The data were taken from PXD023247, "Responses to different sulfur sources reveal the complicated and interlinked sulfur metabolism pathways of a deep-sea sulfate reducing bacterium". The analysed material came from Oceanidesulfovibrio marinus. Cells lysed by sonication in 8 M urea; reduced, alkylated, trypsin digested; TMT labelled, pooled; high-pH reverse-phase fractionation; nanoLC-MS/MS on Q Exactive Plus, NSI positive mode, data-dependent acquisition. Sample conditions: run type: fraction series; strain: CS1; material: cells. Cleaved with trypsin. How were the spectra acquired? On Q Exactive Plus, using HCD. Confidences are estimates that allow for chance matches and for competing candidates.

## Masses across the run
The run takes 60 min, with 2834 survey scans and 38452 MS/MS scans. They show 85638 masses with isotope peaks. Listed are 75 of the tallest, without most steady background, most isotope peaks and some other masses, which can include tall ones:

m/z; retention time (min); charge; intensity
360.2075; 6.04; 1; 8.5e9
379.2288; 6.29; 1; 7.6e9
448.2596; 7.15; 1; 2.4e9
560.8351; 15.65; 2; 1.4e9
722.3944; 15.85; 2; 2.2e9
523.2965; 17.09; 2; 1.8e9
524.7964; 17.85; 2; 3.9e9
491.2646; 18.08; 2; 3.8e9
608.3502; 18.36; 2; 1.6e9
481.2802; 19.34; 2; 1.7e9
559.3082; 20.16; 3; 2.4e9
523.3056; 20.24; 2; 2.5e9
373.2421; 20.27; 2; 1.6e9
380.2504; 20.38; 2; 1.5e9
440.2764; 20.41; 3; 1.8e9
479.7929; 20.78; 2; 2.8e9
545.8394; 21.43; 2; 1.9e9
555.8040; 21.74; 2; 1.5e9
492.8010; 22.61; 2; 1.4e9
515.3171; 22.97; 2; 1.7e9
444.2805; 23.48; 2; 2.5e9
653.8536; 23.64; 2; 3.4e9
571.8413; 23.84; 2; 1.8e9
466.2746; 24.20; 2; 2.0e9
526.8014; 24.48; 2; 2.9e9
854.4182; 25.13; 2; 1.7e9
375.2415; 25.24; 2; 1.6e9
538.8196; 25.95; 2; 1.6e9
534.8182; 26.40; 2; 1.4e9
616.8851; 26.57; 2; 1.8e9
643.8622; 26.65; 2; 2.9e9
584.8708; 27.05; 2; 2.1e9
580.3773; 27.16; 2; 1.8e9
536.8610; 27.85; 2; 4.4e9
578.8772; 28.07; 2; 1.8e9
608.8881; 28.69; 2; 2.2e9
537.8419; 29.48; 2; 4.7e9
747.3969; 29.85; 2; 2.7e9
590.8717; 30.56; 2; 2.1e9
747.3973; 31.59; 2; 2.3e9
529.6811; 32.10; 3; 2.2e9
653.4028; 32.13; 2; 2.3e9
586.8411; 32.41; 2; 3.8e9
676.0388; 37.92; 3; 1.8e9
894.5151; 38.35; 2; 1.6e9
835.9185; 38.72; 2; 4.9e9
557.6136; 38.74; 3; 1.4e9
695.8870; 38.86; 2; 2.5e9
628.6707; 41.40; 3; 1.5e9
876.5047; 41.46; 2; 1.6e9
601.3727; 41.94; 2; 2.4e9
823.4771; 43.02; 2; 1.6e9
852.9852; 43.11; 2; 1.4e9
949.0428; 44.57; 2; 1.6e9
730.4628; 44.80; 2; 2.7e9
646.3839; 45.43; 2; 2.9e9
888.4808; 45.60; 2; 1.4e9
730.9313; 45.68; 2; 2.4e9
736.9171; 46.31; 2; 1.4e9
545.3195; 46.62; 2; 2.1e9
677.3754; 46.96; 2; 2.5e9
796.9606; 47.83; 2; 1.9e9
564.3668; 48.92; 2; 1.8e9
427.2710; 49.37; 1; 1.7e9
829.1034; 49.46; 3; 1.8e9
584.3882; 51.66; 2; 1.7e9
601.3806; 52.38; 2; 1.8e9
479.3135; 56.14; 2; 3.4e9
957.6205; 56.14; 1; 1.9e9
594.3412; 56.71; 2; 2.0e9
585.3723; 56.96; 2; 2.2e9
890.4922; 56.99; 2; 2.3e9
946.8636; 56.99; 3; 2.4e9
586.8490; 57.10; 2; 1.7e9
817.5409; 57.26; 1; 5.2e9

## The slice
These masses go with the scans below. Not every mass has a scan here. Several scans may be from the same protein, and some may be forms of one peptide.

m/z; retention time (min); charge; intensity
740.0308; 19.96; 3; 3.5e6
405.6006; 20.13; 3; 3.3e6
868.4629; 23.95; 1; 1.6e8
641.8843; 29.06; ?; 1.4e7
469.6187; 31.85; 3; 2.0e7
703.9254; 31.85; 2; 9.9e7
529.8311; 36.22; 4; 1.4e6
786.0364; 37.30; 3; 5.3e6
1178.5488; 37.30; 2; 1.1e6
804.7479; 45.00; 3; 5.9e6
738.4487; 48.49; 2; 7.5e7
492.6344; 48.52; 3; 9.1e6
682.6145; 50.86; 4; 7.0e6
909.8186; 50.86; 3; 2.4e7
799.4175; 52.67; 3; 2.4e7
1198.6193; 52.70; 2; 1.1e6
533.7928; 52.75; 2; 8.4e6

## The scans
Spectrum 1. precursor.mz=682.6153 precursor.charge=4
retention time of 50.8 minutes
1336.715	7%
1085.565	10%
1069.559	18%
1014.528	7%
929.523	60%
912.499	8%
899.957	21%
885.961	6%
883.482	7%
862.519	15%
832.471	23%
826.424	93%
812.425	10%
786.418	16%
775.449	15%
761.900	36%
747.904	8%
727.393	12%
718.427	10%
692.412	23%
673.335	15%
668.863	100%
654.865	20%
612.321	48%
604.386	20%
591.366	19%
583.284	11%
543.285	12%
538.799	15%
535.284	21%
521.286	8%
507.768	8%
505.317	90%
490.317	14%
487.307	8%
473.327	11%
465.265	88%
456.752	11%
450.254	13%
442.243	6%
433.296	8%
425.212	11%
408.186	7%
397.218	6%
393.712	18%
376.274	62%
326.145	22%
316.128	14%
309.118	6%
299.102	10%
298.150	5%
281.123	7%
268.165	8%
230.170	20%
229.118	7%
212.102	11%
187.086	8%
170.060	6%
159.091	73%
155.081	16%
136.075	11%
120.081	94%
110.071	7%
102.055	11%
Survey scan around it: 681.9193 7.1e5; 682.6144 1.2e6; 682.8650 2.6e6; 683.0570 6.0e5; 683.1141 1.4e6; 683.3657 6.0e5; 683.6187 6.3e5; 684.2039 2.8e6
Plausible peptides:
- (+229.16)-RPEDGVWPGLWEFPGGNVEK(+229.16)	99%
Protein: Adenine DNA glycosylase (mutY, A0ABX6NHL4)
Fragment assignments: 102.055 immonium E | 120.081 immonium F | 155.081 internal PG | 159.091 immonium W | 212.102 internal PGG | 229.118 internal VE | 230.170 cleaved tag | 268.165 internal PGL | 316.128 internal WE | 326.145 internal PGGN | 376.274 y1 | 425.212 internal PGGNV | 442.243 b6^2 | 456.752 y7-17^2 | 465.265 y7^2 | 487.307 y2-18 | 505.317 y2 | 535.284 b7^2 | 538.799 y8^2 | 583.284 internal PGLWE | 604.386 y3 | 612.321 b9^2 | 668.863 b10^2 | 718.427 y4 | 727.393 b4 | 761.900 b11^2 | 775.449 y5 | 826.424 b12^2 | 832.471 y6 | 883.482 b6 | 899.957 b13^2 | 912.499 y7-17 | 929.523 y7 | 1069.559 b7 | 1336.715 b10
Apparently also in the isolation window: (+229.16)-NAEEILDAVGITTNK(+229.16) [z=3] - 490.317 y2 | 591.366 y3 | 673.335 b4 | 692.412 y4 | 786.418 b5 | 862.519 y6 | 1014.528 b7 | 1085.565 b8

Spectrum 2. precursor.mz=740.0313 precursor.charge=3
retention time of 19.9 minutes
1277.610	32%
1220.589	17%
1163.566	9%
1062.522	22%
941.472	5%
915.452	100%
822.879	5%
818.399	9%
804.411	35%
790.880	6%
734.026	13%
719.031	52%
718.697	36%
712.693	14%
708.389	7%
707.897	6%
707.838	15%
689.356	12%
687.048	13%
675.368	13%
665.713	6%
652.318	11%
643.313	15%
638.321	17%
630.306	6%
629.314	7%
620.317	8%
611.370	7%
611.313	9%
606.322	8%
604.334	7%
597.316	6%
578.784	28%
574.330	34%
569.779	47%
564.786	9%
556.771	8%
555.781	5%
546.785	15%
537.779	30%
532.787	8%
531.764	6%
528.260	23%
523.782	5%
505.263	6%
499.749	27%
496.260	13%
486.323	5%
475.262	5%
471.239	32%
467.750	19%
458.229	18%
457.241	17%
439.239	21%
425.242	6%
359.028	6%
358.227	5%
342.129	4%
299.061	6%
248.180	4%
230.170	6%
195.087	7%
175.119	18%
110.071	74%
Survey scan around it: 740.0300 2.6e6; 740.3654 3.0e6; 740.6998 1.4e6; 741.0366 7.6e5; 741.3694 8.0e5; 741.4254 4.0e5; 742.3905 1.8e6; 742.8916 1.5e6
Plausible peptides:
- (+229.16)-QM(+15.99)VAEHGGTFPEDVQTAR	99%
Protein: Adenine DNA glycosylase (mutY, A0ABX6NHL4)
Fragment assignments: 110.071 immonium H | 175.119 y1 | 195.087 internal HG | 230.170 cleaved tag | 342.129 internal PED | 358.227 b1 | 458.229 y8^2 | 471.239 b6^2 | 475.262 y4 | 499.749 b7^2 | 505.263 b2 | 528.260 b8^2 | 531.764 y9^2 | 569.779 b9-18^2 | 574.330 y5 | 578.784 b9^2 | 604.334 b3 | 611.370 b4-64 | 630.306 y12-18^2 | 643.313 b10-18^2 | 652.318 b10^2 | 675.368 b4 | 689.356 y6 | 707.838 y13^2 | 718.697 parent-64^3 | 719.031 parent-64^3 iso1 | 734.026 parent-18^3 | 804.411 b5 | 818.399 y7 | 822.879 b13^2 | 915.452 y8 | 941.472 b6 | 1062.522 y9 | 1163.566 y10 | 1220.589 y11 | 1277.610 y12

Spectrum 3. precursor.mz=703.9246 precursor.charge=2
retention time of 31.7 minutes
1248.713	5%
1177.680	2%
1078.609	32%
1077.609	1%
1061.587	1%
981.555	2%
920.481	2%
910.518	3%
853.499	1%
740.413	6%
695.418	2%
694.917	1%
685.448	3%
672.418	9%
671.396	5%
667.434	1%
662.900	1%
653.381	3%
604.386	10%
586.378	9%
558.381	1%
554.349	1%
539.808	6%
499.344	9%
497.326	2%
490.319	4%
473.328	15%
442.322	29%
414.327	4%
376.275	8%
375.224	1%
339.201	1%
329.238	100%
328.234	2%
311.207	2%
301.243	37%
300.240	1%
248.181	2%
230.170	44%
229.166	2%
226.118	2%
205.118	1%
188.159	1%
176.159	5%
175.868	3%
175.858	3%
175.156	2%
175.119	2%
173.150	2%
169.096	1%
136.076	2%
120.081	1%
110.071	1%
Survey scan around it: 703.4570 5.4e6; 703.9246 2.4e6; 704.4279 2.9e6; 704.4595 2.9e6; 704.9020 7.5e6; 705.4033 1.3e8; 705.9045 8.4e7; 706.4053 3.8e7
Plausible peptides:
- (+229.16)-VPAGLSYNK(+229.16)	99%
Protein: 4Fe-4S dicluster domain-containing protein (E8L03_06390, A0ABX6NG44)
Fragment assignments: 136.076 immonium Y | 169.096 internal PA | 226.118 internal PAG | 230.170 cleaved tag | 301.243 a1 | 329.238 b1 | 339.201 internal PAGL | 376.275 y1 | 490.319 y2 | 497.326 b3 | 539.808 y8^2 | 554.349 b4 | 653.381 y3 | 667.434 b5 | 694.917 parent-18^2 | 740.413 y4 | 853.499 y5 | 910.518 y6 | 981.555 y7 | 1061.587 y8-17 | 1078.609 y8

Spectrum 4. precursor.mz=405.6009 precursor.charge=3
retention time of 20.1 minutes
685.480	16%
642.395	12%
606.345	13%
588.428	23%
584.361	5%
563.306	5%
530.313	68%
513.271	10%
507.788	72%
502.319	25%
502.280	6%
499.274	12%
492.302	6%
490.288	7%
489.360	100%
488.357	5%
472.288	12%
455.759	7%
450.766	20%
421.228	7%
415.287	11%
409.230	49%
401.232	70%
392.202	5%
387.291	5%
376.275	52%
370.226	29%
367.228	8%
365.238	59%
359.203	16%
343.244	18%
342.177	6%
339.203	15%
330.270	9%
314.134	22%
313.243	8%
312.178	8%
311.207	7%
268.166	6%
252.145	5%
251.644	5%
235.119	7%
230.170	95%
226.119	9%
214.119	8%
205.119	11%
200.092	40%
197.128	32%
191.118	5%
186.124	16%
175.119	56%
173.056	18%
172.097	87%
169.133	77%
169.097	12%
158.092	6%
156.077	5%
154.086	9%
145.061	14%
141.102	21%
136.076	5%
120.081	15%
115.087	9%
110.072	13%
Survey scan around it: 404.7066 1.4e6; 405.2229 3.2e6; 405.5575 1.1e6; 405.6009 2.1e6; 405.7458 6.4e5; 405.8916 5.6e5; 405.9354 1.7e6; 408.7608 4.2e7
Plausible peptides:
- DGK(+229.16)PVLK(+229.16)	98%
Protein: 4Fe-4S dicluster domain-containing protein (E8L03_06390, A0ABX6NG44)
Fragment assignments: 145.061 a2 | 173.056 b2 | 230.170 cleaved tag | 343.244 y4^2 | 376.275 y1 | 489.360 y2 | 502.319 a3 | 530.313 b3 | 588.428 y3 | 685.480 y4

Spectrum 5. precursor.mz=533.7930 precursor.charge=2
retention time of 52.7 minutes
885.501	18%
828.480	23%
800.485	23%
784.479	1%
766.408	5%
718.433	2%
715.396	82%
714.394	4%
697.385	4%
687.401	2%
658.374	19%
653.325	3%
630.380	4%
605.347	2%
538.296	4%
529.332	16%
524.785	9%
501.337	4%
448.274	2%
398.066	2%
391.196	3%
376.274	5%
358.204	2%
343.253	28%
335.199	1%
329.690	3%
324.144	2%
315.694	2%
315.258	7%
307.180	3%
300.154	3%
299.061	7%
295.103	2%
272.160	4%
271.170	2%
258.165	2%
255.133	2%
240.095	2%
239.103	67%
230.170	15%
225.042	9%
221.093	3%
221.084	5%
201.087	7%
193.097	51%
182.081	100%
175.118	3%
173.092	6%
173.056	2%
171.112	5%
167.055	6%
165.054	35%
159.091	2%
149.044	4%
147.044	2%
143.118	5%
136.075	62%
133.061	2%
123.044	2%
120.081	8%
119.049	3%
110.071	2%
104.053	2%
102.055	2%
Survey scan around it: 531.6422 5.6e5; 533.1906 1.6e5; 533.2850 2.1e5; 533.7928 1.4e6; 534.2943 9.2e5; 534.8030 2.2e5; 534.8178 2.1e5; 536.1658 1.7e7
Plausible peptides:
- (+229.16)-LWEGLGY	99%
Protein: Adenine DNA glycosylase (mutY, A0ABX6NHL4)
Fragment assignments: 102.055 immonium E | 136.075 immonium Y | 143.118 internal GL-28 | 159.091 immonium W | 171.112 internal GL | 182.081 y1 | 221.093 y2-18 | 230.170 cleaved tag | 239.103 y2 | 300.154 internal EGL | 315.258 a1 | 343.253 b1 | 391.196 y4-18 | 501.337 a2 | 524.785 parent-18^2 | 529.332 b2 | 630.380 a3 | 658.374 b3 | 687.401 a4 | 697.385 b4-18 | 715.396 b4 | 800.485 a5 | 828.480 b5 | 885.501 b6

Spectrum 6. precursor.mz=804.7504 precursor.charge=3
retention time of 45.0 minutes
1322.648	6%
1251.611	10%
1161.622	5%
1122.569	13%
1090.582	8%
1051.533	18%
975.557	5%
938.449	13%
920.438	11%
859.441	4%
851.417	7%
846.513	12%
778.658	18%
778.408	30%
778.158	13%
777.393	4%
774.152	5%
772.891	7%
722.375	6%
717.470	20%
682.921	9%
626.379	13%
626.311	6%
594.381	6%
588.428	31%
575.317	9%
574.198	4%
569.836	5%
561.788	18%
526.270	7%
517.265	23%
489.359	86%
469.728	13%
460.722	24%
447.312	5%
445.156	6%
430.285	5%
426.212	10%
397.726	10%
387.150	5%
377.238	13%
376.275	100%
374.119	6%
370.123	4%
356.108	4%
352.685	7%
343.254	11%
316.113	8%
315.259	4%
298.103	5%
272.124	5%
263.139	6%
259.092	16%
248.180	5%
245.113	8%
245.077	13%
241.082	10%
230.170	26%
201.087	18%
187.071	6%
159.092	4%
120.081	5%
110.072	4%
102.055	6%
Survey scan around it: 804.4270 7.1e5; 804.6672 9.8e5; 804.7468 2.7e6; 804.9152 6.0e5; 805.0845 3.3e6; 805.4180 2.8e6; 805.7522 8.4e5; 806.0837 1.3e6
Plausible peptides:
- (+229.16)-FPTM(+15.99)ESLAEADEEEVLK(+229.16)	99%
Protein: Adenine DNA glycosylase (mutY, A0ABX6NHL4)
Fragment assignments: 102.055 immonium E | 120.081 immonium F | 187.071 internal AD | 201.087 internal AE | 230.170 cleaved tag | 241.082 internal EE-18 | 245.077 internal DE | 259.092 internal EE | 272.124 internal AEA | 298.103 internal EAD-18 | 316.113 internal EAD | 356.108 internal DEE-18 | 374.119 internal DEE | 376.275 y1 | 377.238 b1 | 387.150 internal AEAD | 445.156 internal EADE | 489.359 y2 | 588.428 y3 | 717.470 y4 | 722.375 b4 | 772.891 y12-17^2 | 846.513 y5 | 851.417 b5 | 920.438 b6-18 | 938.449 b6 | 975.557 y6 | 1051.533 b7 | 1090.582 y7 | 1122.569 b8 | 1161.622 y8 | 1251.611 b9 | 1322.648 b10

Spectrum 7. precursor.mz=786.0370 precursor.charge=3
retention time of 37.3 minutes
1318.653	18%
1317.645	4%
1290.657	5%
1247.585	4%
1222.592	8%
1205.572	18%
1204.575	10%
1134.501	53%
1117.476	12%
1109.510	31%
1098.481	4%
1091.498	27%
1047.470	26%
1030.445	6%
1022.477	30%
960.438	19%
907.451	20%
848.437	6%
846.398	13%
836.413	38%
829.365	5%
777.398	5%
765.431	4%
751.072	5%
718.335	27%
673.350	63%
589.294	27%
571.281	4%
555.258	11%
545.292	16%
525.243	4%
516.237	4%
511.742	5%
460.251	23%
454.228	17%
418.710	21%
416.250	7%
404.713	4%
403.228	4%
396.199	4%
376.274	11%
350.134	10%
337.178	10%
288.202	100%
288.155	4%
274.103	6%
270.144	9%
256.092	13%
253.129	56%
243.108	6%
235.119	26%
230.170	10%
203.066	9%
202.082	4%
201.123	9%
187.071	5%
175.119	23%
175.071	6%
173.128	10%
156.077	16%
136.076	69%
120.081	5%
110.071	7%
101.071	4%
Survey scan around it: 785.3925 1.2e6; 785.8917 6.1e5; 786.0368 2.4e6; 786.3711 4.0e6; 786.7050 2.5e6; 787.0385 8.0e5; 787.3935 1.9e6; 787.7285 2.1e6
Plausible peptides:
- (+229.16)-WEQYADSLSSNQEEGDLR	99%
Protein: Uncharacterized protein (DQK91_14595, A0A6P1ZHZ6)
Fragment assignments: 101.071 immonium Q | 136.076 immonium Y | 173.128 internal SL-28 | 175.071 internal SS | 175.119 y1 | 187.071 internal AD | 201.123 internal SL | 202.082 internal SN | 203.066 internal DS | 230.170 cleaved tag | 243.108 internal NQ | 256.092 internal ADS-18 | 270.144 internal SLS-18 | 274.103 internal ADS | 288.155 internal SLS | 288.202 y2 | 350.134 internal YAD | 403.228 y3 | 416.250 b1 | 460.251 y4 | 545.292 b2 | 571.281 y5-18 | 589.294 y5 | 673.350 b3 | 718.335 y6 | 829.365 y7-17 | 836.413 b4 | 846.398 y7 | 907.451 b5 | 960.438 y8 | 1022.477 b6 | 1030.445 y9-17 | 1047.470 y9 | 1091.498 b7-18 | 1109.510 b7 | 1117.476 y10-17 | 1134.501 y10 | 1204.575 b8-18 | 1205.572 b8-17 | 1222.592 b8 | 1247.585 y11

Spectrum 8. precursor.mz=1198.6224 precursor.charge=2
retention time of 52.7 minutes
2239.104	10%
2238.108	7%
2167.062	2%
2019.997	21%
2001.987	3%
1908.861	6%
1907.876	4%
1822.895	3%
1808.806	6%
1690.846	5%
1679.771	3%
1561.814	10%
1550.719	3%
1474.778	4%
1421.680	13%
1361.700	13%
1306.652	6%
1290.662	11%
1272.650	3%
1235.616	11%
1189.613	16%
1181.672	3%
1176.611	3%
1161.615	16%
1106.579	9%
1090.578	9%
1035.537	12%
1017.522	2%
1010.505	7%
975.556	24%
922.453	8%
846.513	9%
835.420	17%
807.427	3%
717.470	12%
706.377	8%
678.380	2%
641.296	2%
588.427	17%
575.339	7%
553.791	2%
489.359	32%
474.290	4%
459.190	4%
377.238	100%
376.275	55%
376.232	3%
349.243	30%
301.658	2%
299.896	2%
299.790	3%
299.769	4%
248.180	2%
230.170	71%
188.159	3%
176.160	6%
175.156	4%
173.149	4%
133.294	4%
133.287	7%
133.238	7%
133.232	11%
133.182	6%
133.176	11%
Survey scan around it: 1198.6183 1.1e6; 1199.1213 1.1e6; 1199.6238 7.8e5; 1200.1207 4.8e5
Compared with scan 6, this peptide measures about 16.00 Da lighter. Shared peaks include scan 6's y1, y2, y3, y4, y5, y6, y7 and y8. Moved by the same mass: scan 6's b4 to 706.377, b5 to 835.420, b6 to 922.453, b7 to 1035.537, b8 to 1106.579.
Plausible peptides:
- (+229.16)-FPTMESLAEADEEEVLK(+229.16)	99%
Protein: Adenine DNA glycosylase (mutY, A0ABX6NHL4)
Fragment assignments: 230.170 cleaved tag | 349.243 a1 | 376.275 y1 | 377.238 b1 | 459.190 internal PTME | 474.290 b2 | 489.359 y2 | 575.339 b3 | 588.427 y3 | 678.380 a4 | 706.377 b4 | 717.470 y4 | 807.427 a5 | 835.420 b5 | 846.513 y5 | 922.453 b6 | 975.556 y6 | 1010.505 y16^2 | 1017.522 b7-18 | 1035.537 b7 | 1090.578 y7 | 1106.579 b8 | 1161.615 y8 | 1189.613 parent-18^2 | 1235.616 b9 | 1272.650 y9-18 | 1290.662 y9 | 1306.652 b10 | 1361.700 y10 | 1421.680 b11 | 1474.778 y11 | 1550.719 b12 | 1561.814 y12 | 1679.771 b13 | 1690.846 y13 | 1808.806 b14 | 1907.876 b15 | 2001.987 y16-18 | 2019.997 y16

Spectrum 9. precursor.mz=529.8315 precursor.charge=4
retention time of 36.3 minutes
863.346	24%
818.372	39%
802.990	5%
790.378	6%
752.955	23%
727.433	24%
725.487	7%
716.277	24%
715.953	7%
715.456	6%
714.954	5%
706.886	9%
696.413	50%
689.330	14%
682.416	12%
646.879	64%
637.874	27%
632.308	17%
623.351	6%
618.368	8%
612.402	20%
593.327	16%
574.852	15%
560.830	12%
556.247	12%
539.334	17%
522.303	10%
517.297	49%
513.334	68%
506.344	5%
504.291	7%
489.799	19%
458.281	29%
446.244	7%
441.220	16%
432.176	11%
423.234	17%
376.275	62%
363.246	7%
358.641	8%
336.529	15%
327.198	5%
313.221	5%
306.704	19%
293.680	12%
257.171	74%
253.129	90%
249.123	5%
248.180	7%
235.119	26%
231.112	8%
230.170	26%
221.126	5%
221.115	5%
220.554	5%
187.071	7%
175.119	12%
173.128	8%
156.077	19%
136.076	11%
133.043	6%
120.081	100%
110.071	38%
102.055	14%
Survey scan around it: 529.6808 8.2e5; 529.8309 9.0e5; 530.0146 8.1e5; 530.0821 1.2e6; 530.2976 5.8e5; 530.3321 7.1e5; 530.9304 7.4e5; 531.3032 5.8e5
Plausible peptides:
- (+229.16)-RPAVPVEVASGVLVHK(+229.16)	98%
Protein: Adenine DNA glycosylase (mutY, A0ABX6NHL4)
Fragment assignments: 102.055 immonium E | 110.071 immonium H | 230.170 cleaved tag | 257.171 y2^2 | 306.704 y3^2 | 363.246 y4^2 | 376.275 y1 | 489.799 b7^2 | 513.334 y2 | 539.334 b8^2 | 574.852 b9^2 | 593.327 internal PAVPVE | 612.402 y3 | 618.368 b10^2 | 637.874 b11-18^2 | 646.879 b11^2 | 696.413 b12^2 | 725.487 y4 | 752.955 b13^2
Apparently also in the isolation window: (+229.16)-WTPLFC(+57.02)DHER [z=3] - 175.119 y1 | 441.220 y3 | 517.297 b2 | 556.247 y4 | 716.277 y5 | 727.433 b4 | 863.346 y6

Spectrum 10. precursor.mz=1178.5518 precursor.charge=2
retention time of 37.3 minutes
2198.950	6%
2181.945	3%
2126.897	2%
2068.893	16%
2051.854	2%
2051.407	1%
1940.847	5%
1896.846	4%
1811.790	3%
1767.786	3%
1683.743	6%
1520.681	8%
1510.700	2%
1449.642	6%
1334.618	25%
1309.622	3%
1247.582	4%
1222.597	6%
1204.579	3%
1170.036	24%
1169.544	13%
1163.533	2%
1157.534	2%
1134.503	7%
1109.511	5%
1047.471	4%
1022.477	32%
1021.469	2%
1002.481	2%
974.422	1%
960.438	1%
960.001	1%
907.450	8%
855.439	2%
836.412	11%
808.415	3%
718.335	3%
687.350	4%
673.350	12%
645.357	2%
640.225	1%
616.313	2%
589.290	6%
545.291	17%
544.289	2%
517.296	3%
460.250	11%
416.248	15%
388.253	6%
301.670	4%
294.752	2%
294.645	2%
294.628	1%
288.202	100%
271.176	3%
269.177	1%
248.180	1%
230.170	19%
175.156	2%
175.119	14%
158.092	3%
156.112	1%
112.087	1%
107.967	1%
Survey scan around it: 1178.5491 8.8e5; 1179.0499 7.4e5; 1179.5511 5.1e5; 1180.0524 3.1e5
The same neutral mass as scan 7, in a different charge state and at about the same time. Recurring here: that scan's y2, y4, y5, y6, y8, y9, y10 and y11.
Plausible peptides:
- (+229.16)-WEQYADSLSSNQEEGDLR	99%
Protein: Uncharacterized protein (DQK91_14595, A0A6P1ZHZ6)
Fragment assignments: 112.087 immonium R-17 | 158.092 y1-17 | 175.119 y1 | 230.170 cleaved tag | 271.176 y2-17 | 288.202 y2 | 388.253 a1 | 416.248 b1 | 460.250 y4 | 517.296 a2 | 545.291 b2 | 589.290 y5 | 645.357 a3 | 673.350 b3 | 718.335 y6 | 808.415 a4 | 836.412 b4 | 907.450 b5 | 960.438 y8 | 1022.477 b6 | 1047.471 y9 | 1109.511 b7 | 1134.503 y10 | 1169.544 parent-18^2 | 1170.036 parent-17^2 | 1204.579 b8-18 | 1222.597 b8 | 1247.582 y11 | 1309.622 b9 | 1334.618 y12 | 1449.642 y13 | 1510.700 b11 | 1520.681 y14 | 1683.743 y15 | 1767.786 b13 | 1811.790 y16 | 1896.846 b14 | 1940.847 y17 | 2051.854 b16-17 | 2068.893 b16

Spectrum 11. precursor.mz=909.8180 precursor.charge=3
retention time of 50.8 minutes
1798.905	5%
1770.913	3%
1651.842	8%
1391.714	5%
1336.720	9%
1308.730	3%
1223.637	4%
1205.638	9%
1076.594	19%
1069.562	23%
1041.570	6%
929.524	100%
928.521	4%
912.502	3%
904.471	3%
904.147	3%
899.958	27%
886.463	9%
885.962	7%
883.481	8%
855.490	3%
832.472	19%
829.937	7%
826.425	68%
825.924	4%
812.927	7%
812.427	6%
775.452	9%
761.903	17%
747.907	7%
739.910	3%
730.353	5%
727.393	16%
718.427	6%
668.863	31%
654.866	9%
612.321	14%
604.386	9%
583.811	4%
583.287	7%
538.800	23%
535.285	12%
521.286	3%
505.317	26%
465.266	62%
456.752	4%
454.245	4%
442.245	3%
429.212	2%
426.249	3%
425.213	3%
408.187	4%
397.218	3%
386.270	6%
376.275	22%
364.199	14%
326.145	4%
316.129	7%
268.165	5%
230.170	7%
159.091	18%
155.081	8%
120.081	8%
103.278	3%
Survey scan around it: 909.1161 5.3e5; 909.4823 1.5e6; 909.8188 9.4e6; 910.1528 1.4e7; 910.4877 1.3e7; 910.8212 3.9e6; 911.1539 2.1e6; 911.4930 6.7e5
Same neutral mass as scan 1, at another charge and at about the same time. The peaks in common include that scan's y2, y3, y4, y5, y6, y7, y7^2 and y8^2.
Plausible peptides:
- (+229.16)-RPEDGVWPGLWEFPGGNVEK(+229.16)	99%
Protein: Adenine DNA glycosylase (mutY, A0ABX6NHL4)
Fragment assignments: 120.081 immonium F | 155.081 internal PG | 159.091 immonium W | 230.170 cleaved tag | 268.165 internal PGL | 316.129 internal WE | 326.145 internal PGGN | 364.199 b4^2 | 376.275 y1 | 386.270 b1 | 425.213 internal PGGNV | 429.212 internal LWE | 442.245 b6^2 | 454.245 internal WPGL | 456.752 y7-17^2 | 465.266 y7^2 | 505.317 y2 | 535.285 b7^2 | 538.800 y8^2 | 583.287 internal PGLWE | 583.811 b8^2 | 604.386 y3 | 612.321 b9^2 | 668.863 b10^2 | 718.427 y4 | 727.393 b4 | 730.353 internal PGLWEF | 761.903 b11^2 | 775.452 y5 | 826.425 b12^2 | 829.937 y13^2 | 832.472 y6 | 855.490 a6 | 883.481 b6 | 899.958 b13^2 | 912.502 y7-17 | 929.524 y7 | 1041.570 a7 | 1069.562 b7 | 1076.594 y8 | 1205.638 y9 | 1223.637 b9 | 1308.730 a10 | 1336.720 b10 | 1391.714 y10 | 1651.842 b12 | 1770.913 a13 | 1798.905 b13

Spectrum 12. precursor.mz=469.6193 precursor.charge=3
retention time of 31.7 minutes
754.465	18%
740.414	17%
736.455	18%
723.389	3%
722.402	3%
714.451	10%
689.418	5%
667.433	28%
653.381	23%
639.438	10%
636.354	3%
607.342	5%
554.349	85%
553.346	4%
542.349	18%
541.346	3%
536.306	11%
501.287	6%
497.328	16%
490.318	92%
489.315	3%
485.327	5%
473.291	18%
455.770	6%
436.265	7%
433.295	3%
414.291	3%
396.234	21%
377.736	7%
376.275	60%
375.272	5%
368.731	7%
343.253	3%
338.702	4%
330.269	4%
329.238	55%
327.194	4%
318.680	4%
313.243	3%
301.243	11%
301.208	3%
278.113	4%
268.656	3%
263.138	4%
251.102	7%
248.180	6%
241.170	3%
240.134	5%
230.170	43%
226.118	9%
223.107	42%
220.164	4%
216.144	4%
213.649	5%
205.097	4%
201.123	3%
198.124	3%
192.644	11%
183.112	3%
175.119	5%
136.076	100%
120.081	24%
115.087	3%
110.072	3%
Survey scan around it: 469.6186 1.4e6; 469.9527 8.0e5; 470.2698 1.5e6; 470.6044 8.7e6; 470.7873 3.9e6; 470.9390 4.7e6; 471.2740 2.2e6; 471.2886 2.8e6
Same neutral mass as scan 3, at another charge and at about the same time. Recurring here: that scan's b1, b3, b4, b5, y1, y2, y3 and y4.
Plausible peptides:
- (+229.16)-VPAGLSYNK(+229.16)	99%
Protein: 4Fe-4S dicluster domain-containing protein (E8L03_06390, A0ABX6NG44)
Fragment assignments: 136.076 immonium Y | 183.112 internal LS-18 | 201.123 internal LS | 223.107 internal SY-28 | 226.118 internal PAG | 230.170 cleaved tag | 251.102 internal SY | 278.113 internal YN | 301.243 a1 | 318.680 y3-17^2 | 327.194 y3^2 | 329.238 b1 | 376.275 y1 | 473.291 y2-17 | 490.318 y2 | 497.328 b3 | 554.349 b4 | 636.354 y3-17 | 639.438 a5 | 653.381 y3 | 667.433 b5 | 722.402 y4-18 | 723.389 y4-17 | 736.455 b6-18 | 740.414 y4 | 754.465 b6

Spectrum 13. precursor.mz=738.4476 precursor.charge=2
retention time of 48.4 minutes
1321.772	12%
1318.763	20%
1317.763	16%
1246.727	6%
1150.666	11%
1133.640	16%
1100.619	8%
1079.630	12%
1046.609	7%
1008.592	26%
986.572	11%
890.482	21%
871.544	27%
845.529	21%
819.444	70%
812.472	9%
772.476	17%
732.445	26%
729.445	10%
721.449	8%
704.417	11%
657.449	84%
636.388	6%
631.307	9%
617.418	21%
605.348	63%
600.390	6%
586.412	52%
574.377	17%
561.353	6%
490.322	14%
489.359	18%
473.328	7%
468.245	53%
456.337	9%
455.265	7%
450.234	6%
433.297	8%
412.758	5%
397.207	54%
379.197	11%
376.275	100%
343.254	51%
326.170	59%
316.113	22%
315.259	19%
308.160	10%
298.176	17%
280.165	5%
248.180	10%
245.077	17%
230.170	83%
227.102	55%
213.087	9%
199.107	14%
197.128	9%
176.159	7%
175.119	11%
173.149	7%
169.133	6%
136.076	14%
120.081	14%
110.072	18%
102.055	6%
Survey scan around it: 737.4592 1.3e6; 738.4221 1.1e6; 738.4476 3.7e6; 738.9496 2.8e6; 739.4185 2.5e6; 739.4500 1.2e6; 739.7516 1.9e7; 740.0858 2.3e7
Plausible peptides:
- (+229.16)-LFDVDAPIK(+229.16)	99%
Protein: Adenine DNA glycosylase (mutY, A0ABX6NHL4)
Fragment assignments: 120.081 immonium F | 230.170 cleaved tag | 315.259 a1 | 343.254 b1 | 376.275 y1 | 397.207 internal DAPI | 489.359 y2 | 490.322 b2 | 586.412 y3 | 605.348 b3 | 657.449 y4 | 704.417 b4 | 729.445 parent-18^2 | 772.476 y5 | 819.444 b5 | 871.544 y6 | 890.482 b6 | 986.572 y7 | 1100.619 b8 | 1133.640 y8

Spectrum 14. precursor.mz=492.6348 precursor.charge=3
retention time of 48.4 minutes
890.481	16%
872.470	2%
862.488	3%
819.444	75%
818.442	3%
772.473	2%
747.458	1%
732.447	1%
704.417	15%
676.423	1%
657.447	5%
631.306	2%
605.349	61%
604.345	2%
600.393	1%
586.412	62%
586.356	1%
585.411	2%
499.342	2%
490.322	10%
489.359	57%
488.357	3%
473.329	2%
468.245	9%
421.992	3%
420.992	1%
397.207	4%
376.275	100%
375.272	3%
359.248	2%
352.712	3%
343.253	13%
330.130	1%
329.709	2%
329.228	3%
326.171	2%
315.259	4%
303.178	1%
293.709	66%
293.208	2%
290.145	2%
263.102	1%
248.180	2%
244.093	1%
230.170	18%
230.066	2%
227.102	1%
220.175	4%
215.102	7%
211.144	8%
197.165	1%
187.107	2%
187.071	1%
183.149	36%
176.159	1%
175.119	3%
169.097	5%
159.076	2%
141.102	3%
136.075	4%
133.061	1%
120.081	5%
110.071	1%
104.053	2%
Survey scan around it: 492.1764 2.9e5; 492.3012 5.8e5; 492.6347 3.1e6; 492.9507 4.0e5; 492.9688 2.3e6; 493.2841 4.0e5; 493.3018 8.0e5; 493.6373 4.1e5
The same neutral mass as scan 13, in a different charge state and at about the same time. The peaks in common include scan 13's b4, b5, b6, y1, y2, y3, y4 and y5.
Plausible peptides:
- (+229.16)-LFDVDAPIK(+229.16)	99%
Protein: Adenine DNA glycosylase (mutY, A0ABX6NHL4)
Fragment assignments: 120.081 immonium F | 141.102 internal AP-28 | 159.076 internal DA-28 | 169.097 internal AP | 183.149 internal PI-28 | 187.071 internal DA | 187.107 internal DV-28 | 211.144 internal PI | 215.102 internal DV | 230.170 cleaved tag | 263.102 internal FD | 293.709 y3^2 | 315.259 a1 | 329.228 y4^2 | 330.130 internal DVD | 343.253 b1 | 359.248 y1-17 | 376.275 y1 | 397.207 internal DAPI | 489.359 y2 | 490.322 b2 | 586.412 y3 | 605.349 b3 | 657.447 y4 | 676.423 a4 | 704.417 b4 | 772.473 y5 | 819.444 b5 | 862.488 a6 | 872.470 b6-18 | 890.481 b6

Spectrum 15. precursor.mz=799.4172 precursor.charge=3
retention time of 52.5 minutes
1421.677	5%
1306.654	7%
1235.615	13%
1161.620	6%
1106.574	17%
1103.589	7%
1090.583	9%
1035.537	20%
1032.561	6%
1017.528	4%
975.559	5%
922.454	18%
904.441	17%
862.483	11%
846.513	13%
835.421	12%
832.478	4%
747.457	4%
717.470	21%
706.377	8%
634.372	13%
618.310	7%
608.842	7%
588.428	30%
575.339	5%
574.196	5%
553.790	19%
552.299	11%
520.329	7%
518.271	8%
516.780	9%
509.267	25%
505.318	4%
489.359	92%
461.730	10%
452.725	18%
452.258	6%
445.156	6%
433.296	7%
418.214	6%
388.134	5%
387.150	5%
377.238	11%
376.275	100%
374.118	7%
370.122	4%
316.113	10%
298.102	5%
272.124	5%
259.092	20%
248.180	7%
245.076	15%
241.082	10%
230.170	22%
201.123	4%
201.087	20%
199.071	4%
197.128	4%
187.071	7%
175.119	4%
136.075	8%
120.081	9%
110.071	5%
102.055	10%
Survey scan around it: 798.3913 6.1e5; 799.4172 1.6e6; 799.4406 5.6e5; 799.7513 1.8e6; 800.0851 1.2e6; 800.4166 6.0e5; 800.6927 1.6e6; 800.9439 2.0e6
The same neutral mass as scan 8, in a different charge state and at about the same time. Recurring here: that scan's y1, y2, y3, y4, y5, y6, y7 and y8.
Plausible peptides:
- (+229.16)-FPTMESLAEADEEEVLK(+229.16)	99%
Protein: Adenine DNA glycosylase (mutY, A0ABX6NHL4)
Fragment assignments: 102.055 immonium E | 120.081 immonium F | 187.071 internal AD | 201.087 internal AE | 201.123 internal SL | 230.170 cleaved tag | 241.082 internal EE-18 | 245.076 internal DE | 259.092 internal EE | 272.124 internal AEA | 298.102 internal EAD-18 | 316.113 internal EAD | 370.122 internal EEE-18 | 374.118 internal DEE | 376.275 y1 | 377.238 b1 | 387.150 internal AEAD | 388.134 internal EEE | 445.156 internal EADE | 489.359 y2 | 575.339 b3 | 588.428 y3 | 706.377 b4 | 717.470 y4 | 835.421 b5 | 846.513 y5 | 904.441 b6-18 | 922.454 b6 | 975.559 y6 | 1017.528 b7-18 | 1035.537 b7 | 1090.583 y7 | 1106.574 b8 | 1161.620 y8 | 1235.615 b9 | 1306.654 b10 | 1421.677 b11
Apparently also in the isolation window: (+229.16)-LVFDQAEALM(+15.99)AVDINSGK(+229.16) [z=3] - 433.296 y2 | 520.329 y3 | 634.372 y4 | 747.457 y5 | 832.478 b5 | 862.483 y6 | 1032.561 b7 | 1103.589 b8

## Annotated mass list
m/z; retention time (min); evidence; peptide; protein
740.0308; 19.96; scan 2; (+229.16)-QM(+15.99)VAEHGGTFPEDVQTAR; mutY
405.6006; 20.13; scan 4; DGK(+229.16)PVLK(+229.16); 4Fe-4S dicluster domain-containing protein (A0ABX6NG44)
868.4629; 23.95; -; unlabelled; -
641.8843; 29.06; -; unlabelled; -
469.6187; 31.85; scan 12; (+229.16)-VPAGLSYNK(+229.16); 4Fe-4S dicluster domain-containing protein (A0ABX6NG44)
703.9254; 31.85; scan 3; (+229.16)-VPAGLSYNK(+229.16); 4Fe-4S dicluster domain-containing protein (A0ABX6NG44)
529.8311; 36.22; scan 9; (+229.16)-RPAVPVEVASGVLVHK(+229.16); mutY
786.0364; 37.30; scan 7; (+229.16)-WEQYADSLSSNQEEGDLR; Uncharacterized protein (A0A6P1ZHZ6)
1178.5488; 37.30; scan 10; (+229.16)-WEQYADSLSSNQEEGDLR; Uncharacterized protein (A0A6P1ZHZ6)
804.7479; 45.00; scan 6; (+229.16)-FPTM(+15.99)ESLAEADEEEVLK(+229.16); mutY
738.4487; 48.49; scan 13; (+229.16)-LFDVDAPIK(+229.16); mutY
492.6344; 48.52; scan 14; (+229.16)-LFDVDAPIK(+229.16); mutY
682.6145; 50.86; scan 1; (+229.16)-RPEDGVWPGLWEFPGGNVEK(+229.16); mutY
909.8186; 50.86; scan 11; (+229.16)-RPEDGVWPGLWEFPGGNVEK(+229.16); mutY
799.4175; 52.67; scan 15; (+229.16)-FPTMESLAEADEEEVLK(+229.16); mutY
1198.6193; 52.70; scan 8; (+229.16)-FPTMESLAEADEEEVLK(+229.16); mutY
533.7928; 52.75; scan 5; (+229.16)-LWEGLGY; mutY

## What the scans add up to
- Scans 1, 2, 5, 6, 8, 9, 11, 13, 14 and 15: 6 peptides of Adenine DNA glycosylase (mutY, A0ABX6NHL4). These scans cover residues 59-82, 95-112, 148-156, 225-240 and 248-267 of its 366 residues.
- Scans 3, 4 and 12: 2 peptides of 4Fe-4S dicluster domain-containing protein (E8L03_06390, A0ABX6NG44). These scans cover residues 29-37 and 47-53 of its 148 residues.